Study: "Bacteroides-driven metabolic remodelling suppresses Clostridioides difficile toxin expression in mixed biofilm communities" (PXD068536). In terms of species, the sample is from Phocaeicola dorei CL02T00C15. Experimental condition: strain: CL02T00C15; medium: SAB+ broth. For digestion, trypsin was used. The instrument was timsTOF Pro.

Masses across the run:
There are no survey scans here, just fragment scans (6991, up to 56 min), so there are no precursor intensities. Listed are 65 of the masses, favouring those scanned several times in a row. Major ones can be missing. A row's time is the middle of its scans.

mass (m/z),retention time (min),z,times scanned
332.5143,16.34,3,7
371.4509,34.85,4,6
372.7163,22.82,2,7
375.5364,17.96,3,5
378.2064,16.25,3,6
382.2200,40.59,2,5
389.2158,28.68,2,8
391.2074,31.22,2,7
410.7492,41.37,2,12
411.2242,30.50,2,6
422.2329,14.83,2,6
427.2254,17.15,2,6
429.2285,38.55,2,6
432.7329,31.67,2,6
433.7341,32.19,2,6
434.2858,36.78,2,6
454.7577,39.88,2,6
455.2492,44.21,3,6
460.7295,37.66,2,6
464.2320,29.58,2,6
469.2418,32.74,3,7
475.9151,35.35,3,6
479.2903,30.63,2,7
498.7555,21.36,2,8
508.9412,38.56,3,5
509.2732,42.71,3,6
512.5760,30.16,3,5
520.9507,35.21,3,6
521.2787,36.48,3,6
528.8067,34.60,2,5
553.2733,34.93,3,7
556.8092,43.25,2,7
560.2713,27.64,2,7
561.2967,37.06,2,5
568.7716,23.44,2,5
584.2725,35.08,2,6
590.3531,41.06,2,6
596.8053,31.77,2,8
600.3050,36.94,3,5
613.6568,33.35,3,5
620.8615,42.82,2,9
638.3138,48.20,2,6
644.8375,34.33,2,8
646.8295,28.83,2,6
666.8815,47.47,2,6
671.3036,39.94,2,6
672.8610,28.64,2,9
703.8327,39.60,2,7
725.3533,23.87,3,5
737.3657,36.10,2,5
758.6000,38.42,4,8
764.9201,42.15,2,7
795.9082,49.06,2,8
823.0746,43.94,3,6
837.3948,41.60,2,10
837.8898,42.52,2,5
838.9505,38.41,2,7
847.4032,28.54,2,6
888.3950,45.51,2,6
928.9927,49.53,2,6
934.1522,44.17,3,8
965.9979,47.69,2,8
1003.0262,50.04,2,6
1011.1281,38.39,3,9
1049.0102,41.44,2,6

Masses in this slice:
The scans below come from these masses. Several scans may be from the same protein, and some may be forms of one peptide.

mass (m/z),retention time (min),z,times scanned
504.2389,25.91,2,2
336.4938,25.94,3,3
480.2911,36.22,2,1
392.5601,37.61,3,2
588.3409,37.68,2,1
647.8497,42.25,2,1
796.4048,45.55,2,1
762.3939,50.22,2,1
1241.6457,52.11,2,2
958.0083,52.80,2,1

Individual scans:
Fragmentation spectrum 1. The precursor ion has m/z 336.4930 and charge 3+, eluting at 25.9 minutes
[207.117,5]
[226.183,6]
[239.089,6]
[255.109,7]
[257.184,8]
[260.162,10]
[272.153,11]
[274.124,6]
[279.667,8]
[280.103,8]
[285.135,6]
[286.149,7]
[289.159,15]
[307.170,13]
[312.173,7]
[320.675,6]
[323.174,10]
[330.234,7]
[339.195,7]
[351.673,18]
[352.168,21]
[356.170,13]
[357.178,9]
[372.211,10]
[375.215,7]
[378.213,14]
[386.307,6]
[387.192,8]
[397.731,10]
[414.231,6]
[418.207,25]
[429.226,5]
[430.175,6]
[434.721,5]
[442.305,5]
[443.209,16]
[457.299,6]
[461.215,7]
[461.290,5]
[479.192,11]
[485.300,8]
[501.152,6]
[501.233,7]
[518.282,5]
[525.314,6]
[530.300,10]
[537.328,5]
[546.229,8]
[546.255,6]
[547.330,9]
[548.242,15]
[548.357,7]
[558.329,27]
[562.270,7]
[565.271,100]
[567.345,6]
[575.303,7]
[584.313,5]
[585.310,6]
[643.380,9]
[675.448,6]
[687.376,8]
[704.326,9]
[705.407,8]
Marked peaks: 207.117 (a2), 289.159 (y2), 351.673 (y5^2), 387.192 (y6^2), 418.207 (y3), 443.209 (b4), 548.242 (y4-NH3), 565.271 (y4)
ID: SFAHFENR
Probability correct: 0.99

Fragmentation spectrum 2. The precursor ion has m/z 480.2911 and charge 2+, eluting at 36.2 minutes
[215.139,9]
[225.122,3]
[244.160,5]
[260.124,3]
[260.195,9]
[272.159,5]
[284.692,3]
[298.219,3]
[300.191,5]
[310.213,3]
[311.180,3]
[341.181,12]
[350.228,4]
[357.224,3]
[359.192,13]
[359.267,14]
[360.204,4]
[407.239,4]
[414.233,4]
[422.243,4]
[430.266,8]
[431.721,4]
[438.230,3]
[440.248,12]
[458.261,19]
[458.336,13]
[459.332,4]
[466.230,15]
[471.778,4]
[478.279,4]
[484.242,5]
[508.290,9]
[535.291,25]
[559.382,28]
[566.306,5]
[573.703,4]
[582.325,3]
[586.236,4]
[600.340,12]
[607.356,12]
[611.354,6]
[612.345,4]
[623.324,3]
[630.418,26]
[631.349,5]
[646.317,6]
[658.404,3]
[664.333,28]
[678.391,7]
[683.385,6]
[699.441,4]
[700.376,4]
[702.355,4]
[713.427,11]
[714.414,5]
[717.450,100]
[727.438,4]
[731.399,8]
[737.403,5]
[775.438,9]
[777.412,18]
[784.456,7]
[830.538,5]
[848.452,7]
Marked peaks: 215.139 (a2), 225.122 (b2-H2O), 260.124 (int(SAT)), 260.195 (y2), 272.159 (int(ISA)), 300.191 (int(TVV)), 350.228 (y7-H2O^2), 359.192 (int(SATV)), 359.267 (y3), 458.336 (y4), 471.778 (parent-NH3^2), 484.242 (b5-H2O), 559.382 (y5), 630.418 (y6), 699.441 (y7-H2O), 700.376 (b7), 717.450 (y7), 830.538 (y8)
ID: EISATVVLK
Probability correct: 0.99

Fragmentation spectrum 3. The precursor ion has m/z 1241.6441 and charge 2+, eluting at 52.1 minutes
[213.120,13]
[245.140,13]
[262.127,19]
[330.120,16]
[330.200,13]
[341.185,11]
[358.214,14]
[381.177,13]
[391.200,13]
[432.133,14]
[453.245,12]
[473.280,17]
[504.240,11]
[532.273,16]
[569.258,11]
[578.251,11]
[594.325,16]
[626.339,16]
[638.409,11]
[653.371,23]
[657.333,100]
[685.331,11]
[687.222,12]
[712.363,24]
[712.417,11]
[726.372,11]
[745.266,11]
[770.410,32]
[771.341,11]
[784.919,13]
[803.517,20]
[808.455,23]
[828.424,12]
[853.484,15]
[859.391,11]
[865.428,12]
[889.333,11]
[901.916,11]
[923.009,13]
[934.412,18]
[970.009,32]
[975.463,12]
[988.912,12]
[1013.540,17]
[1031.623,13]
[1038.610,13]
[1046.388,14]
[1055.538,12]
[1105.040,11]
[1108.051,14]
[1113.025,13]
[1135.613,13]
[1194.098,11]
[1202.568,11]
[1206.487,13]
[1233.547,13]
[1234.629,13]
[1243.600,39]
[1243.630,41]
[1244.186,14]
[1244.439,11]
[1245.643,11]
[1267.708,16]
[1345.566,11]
Marked peaks: 657.333 (y6), 770.410 (y7), 1267.708 (y12)
ID: NMIVTDEVIEAPTSLVIPEAANR
Probability correct: 0.60

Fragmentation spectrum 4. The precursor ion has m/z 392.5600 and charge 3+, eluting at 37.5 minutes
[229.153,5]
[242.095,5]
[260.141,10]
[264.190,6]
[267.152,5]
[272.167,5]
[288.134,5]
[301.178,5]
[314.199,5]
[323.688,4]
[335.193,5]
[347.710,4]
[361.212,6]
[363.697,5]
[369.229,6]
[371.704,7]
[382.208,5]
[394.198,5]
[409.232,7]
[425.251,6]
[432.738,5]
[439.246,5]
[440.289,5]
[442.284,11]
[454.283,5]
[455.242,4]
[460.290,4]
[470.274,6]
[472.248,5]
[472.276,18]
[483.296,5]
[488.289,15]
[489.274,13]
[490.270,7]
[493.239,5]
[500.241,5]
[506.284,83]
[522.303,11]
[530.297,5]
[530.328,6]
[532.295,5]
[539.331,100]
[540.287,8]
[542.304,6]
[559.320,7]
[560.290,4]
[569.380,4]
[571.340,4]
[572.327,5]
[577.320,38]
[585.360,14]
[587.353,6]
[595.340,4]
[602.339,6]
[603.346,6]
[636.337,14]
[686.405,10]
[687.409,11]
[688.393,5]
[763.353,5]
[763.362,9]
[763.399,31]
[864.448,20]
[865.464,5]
Marked peaks: 272.167 (y2), 382.208 (y6^2), 409.232 (y3), 489.274 (y8^2), 506.284 (y4), 530.297 (y9-NH3^2), 560.290 (y5-NH3), 577.320 (y5), 763.399 (y6), 864.448 (y7)
ID: VVLTWAPHPR
Probability correct: 0.99

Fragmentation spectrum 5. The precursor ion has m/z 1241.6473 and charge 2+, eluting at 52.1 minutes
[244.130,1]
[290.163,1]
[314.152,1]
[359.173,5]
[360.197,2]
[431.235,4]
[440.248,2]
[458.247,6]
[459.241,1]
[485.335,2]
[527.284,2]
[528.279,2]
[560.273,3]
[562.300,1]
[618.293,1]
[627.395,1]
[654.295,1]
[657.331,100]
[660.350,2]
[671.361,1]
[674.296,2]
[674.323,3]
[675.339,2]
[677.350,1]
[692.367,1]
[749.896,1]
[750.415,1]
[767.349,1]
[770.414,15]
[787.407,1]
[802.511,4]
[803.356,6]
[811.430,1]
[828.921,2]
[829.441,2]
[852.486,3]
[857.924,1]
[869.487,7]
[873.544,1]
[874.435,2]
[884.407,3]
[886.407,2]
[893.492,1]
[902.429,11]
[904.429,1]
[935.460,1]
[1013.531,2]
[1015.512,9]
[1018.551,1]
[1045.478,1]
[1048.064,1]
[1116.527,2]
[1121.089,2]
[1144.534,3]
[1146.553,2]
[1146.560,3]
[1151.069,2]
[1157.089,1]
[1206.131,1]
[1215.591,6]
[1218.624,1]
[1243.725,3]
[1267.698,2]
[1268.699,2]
Marked peaks: 359.173 (b3), 360.197 (y3), 431.235 (y4), 458.247 (b4), 560.273 (y5), 657.331 (y6), 674.323 (b6), 770.414 (y7), 803.356 (b7), 869.487 (y8), 874.435 (a8), 884.407 (b8-H2O), 902.429 (b8), 1015.512 (b9), 1144.534 (b10), 1215.591 (b11), 1267.698 (y12), 1268.699 (y12 iso1)
ID: NMIVTDEVIEAPTSLVIPEAANR
Probability correct: 0.99

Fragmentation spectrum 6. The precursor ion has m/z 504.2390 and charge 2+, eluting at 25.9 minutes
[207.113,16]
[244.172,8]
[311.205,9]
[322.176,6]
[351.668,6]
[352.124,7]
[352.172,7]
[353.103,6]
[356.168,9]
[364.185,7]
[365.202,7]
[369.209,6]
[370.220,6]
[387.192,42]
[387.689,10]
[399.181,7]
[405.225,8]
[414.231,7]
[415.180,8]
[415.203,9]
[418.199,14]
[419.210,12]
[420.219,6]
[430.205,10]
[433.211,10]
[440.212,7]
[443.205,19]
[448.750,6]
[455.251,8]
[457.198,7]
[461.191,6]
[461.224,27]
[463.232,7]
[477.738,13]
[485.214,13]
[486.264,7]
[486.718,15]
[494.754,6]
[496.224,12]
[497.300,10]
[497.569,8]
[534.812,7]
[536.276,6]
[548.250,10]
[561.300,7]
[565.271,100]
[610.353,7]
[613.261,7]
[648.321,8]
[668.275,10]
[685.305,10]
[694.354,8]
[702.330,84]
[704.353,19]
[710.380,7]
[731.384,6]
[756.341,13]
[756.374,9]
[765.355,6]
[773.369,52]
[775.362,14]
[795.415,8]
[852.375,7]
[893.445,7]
Same neutral mass as scan 1, at another charge and at about the same time. The peaks in common include that scan's b4, y3, y4, y5^2 and y6^2.
Marked peaks: 207.113 (a2), 351.668 (y5^2), 356.168 (int(FAH)), 387.192 (y6^2), 418.199 (y3), 443.205 (b4), 485.214 (int(AHFE)), 548.250 (y4-NH3), 565.271 (y4), 685.305 (y5-NH3), 702.330 (y5), 756.341 (y6-NH3), 773.369 (y6)
ID: SFAHFENR
Probability correct: 0.99

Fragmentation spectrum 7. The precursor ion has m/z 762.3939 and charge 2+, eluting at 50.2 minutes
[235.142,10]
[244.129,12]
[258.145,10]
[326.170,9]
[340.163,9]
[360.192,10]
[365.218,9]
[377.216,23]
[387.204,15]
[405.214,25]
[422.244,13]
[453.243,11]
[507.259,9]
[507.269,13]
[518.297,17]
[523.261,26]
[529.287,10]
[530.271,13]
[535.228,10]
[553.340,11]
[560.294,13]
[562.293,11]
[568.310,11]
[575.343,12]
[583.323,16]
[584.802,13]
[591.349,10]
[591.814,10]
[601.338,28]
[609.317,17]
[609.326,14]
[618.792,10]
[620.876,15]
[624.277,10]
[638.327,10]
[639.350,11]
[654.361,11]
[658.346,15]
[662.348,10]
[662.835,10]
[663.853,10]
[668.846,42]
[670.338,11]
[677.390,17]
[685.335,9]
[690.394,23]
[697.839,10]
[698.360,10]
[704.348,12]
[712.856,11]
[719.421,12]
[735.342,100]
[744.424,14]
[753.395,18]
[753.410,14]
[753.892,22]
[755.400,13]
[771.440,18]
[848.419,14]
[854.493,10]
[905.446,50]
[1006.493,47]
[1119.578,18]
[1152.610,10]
Marked peaks: 258.145 (b3), 326.170 (int(LPD)), 377.216 (a4), 387.204 (b4-H2O), 405.214 (b4), 518.297 (b5), 523.261 (y4), 560.294 (y10^2), 601.338 (b6-H2O), 735.342 (y6), 753.395 (parent-H2O^2), 753.892 (parent-H2O^2 iso1), 771.440 (b8-H2O), 848.419 (y7), 905.446 (y8), 1006.493 (y9), 1119.578 (y10)
ID: SLGFLTGLPDNYAR
Probability correct: 0.99

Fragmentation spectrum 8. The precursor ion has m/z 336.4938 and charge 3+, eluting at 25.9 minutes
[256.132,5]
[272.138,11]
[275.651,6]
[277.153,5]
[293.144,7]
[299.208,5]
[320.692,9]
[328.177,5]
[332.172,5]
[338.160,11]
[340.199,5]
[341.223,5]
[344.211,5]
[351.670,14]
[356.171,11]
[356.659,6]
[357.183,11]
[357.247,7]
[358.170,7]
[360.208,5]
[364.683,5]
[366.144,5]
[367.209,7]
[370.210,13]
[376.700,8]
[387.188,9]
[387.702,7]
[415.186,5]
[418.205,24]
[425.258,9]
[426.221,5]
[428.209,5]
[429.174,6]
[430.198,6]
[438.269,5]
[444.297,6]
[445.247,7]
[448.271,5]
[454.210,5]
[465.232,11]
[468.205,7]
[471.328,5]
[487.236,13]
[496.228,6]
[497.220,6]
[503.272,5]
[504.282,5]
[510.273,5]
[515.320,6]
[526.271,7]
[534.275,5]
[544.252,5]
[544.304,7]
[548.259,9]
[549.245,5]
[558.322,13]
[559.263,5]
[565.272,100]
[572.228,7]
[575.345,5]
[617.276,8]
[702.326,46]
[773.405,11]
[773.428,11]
The same precursor as scan 1 and at about the same time. Shared peaks include scan 1's y3, y4, y5^2 and y6^2.
Marked peaks: 272.138 (y2-NH3), 351.670 (y5^2), 356.171 (int(FAH)), 387.188 (y6^2), 418.205 (y3), 565.272 (y4), 702.326 (y5)
ID: SFAHFENR
Probability correct: 0.99

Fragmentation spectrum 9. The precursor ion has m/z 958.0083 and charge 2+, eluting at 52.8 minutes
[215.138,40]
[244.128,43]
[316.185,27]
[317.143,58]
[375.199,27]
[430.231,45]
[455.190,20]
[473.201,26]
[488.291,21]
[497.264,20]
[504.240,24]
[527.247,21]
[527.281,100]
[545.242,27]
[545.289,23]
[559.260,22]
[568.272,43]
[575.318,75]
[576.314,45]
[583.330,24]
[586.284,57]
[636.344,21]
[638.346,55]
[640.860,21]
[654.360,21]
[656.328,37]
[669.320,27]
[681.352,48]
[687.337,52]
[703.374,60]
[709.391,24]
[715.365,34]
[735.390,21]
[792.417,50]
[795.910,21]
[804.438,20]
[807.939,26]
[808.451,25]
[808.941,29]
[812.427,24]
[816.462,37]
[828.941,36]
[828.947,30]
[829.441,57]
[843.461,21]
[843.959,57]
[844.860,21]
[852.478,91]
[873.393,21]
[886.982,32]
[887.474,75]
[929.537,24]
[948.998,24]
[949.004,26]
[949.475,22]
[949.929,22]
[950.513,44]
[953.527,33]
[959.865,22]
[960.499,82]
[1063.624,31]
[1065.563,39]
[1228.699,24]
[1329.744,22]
Marked peaks: -
ID: no reliable match

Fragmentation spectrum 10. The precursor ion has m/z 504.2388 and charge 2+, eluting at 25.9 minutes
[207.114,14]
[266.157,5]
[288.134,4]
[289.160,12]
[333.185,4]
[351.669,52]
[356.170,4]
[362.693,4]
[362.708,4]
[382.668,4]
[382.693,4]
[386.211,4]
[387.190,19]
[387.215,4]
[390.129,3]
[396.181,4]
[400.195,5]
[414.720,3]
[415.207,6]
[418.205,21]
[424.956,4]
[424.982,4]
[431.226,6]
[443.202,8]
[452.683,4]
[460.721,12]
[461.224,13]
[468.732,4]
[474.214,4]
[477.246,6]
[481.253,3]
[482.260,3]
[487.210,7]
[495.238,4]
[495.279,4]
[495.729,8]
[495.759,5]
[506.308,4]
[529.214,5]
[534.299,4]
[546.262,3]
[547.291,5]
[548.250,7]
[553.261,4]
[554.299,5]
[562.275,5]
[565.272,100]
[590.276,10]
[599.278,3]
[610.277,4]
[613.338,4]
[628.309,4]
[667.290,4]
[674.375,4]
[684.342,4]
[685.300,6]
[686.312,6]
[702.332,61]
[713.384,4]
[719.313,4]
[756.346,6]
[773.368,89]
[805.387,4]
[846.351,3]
Same precursor as scan 6 and at about the same time. Recurring here: that scan's b4, y3, y4, y5, y5^2, y6 and y6^2.
Marked peaks: 207.114 (a2), 288.134 (b3-H2O), 289.160 (y2), 351.669 (y5^2), 356.170 (int(FAH)), 387.190 (y6^2), 400.195 (y3-H2O), 415.207 (a4), 418.205 (y3), 443.202 (b4), 460.721 (y7^2), 461.224 (y7^2 iso1), 495.238 (parent-H2O^2), 495.729 (parent-NH3^2), 548.250 (y4-NH3), 562.275 (a5), 565.272 (y4), 590.276 (b5), 685.300 (y5-NH3), 702.332 (y5), 719.313 (b6), 756.346 (y6-NH3), 773.368 (y6)
ID: SFAHFENR
Probability correct: 0.99

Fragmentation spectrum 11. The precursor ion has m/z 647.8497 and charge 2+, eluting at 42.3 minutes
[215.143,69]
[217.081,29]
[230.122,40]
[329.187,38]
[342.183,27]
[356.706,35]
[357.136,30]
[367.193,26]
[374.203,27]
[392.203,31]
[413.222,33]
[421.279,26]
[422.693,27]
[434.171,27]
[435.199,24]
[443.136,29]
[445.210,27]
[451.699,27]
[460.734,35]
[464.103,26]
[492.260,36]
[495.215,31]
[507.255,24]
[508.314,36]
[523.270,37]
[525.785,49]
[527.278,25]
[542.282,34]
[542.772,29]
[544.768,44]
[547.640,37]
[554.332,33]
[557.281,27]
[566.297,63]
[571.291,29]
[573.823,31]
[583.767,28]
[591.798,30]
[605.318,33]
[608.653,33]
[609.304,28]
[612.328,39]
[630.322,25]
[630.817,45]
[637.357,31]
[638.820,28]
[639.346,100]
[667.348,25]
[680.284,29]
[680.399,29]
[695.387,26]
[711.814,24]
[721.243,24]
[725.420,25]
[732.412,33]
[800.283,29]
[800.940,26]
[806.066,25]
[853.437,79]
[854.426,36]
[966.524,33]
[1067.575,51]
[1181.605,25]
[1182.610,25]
Marked peaks: 329.187 (b3), 508.314 (y4), 525.785 (y9-NH3^2), 637.357 (y5), 639.346 (parent-NH3^2), 853.437 (y7), 966.524 (y8), 1067.575 (y9), 1181.605 (y10), 1182.610 (y10 iso1)
ID: LNTISEEITFK
Probability correct: 0.99

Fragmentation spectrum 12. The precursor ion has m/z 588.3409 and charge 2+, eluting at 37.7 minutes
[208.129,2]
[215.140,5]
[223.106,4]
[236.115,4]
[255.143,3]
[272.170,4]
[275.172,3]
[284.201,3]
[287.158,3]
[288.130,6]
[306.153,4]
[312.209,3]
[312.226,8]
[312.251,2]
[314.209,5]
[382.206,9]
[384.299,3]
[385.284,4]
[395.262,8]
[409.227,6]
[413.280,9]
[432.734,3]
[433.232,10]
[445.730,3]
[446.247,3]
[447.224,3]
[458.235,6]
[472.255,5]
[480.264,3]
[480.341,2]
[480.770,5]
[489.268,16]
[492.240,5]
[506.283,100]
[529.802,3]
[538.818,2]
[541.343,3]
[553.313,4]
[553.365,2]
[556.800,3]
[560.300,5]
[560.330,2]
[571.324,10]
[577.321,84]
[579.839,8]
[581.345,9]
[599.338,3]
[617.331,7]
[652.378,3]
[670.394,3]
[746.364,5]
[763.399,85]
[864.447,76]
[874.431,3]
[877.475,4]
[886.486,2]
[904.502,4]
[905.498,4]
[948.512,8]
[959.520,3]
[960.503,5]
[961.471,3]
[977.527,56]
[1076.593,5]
Same neutral mass as scan 4, in a different charge state and at about the same time. Shared peaks include scan 4's y2, y3, y4, y5, y6, y6^2, y7 and y8^2.
Marked peaks: 215.140 (int(LT)), 255.143 (y2-NH3), 272.170 (y2), 306.153 (int(APH)), 312.226 (b3), 314.209 (int(VLT)), 382.206 (y6^2), 395.262 (b4-H2O), 409.227 (y3), 413.280 (b4), 432.734 (y7^2), 472.255 (int(LTWA)), 480.264 (y8-H2O^2), 489.268 (y8^2), 506.283 (y4), 529.802 (y9-H2O^2), 560.300 (y5-NH3), 577.321 (y5), 581.345 (b5-H2O), 652.378 (b6-H2O), 670.394 (b6), 746.364 (y6-NH3), 763.399 (y6), 864.447 (y7), 886.486 (b8-H2O), 904.502 (b8), 905.498 (b8 iso1), 959.520 (y8-H2O), 960.503 (y8-NH3), 977.527 (y8), 1076.593 (y9)
ID: VVLTWAPHPR
Probability correct: 0.99

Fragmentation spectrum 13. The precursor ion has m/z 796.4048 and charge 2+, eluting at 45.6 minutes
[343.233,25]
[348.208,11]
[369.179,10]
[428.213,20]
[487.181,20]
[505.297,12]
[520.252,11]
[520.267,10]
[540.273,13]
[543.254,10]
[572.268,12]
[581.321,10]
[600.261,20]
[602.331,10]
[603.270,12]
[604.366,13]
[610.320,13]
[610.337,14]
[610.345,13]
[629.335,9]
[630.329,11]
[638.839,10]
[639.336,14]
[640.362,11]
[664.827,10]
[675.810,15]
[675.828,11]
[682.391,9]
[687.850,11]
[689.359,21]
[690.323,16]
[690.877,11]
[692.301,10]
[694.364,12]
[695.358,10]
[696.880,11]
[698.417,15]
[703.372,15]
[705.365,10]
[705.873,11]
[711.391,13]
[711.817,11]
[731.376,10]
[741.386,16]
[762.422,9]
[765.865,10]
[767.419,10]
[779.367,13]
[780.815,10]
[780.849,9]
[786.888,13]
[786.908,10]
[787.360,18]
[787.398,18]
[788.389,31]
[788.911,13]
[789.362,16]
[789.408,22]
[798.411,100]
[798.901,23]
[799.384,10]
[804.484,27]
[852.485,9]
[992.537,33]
Marked peaks: 343.233 (y3), 487.181 (b5), 572.268 (a6), 600.261 (b6), 630.329 (y12-H2O^2), 639.336 (y12^2), 694.364 (y13-H2O^2), 703.372 (y13^2), 787.398 (parent-H2O^2), 992.537 (y9)
ID: DAQDGISNTFSIVPK
Probability correct: 0.90

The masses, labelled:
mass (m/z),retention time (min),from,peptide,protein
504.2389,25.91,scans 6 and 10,SFAHFENR,argF'
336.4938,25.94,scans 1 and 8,SFAHFENR,argF'
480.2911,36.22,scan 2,EISATVVLK,argF'
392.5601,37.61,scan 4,VVLTWAPHPR,argF'
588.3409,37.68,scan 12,VVLTWAPHPR,argF'
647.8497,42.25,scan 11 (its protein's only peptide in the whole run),LNTISEEITFK,TonB-dependent receptor (A0A5C6KU67) (rests on one peptide)
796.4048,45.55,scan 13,DAQDGISNTFSIVPK,pflB
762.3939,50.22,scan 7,SLGFLTGLPDNYAR,pflB
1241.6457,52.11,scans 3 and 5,NMIVTDEVIEAPTSLVIPEAANR,argF'
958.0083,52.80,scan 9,unassigned,-

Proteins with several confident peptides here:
- Scans 1, 2, 4, 5, 6, 8, 10 and 12: 4 peptides of N-succinylornithine carbamoyltransferase (argF', A0A412ZH87). These scans cover residues 111-118, 169-178 and 283-314 of its 321 residues. Scan 3 may belong here too.
- Scans 7 and 13: 2 peptides of Formate acetyltransferase (pflB, A0A5C6LH32). These scans cover residues 154-167 and 646-660 of its 742 residues.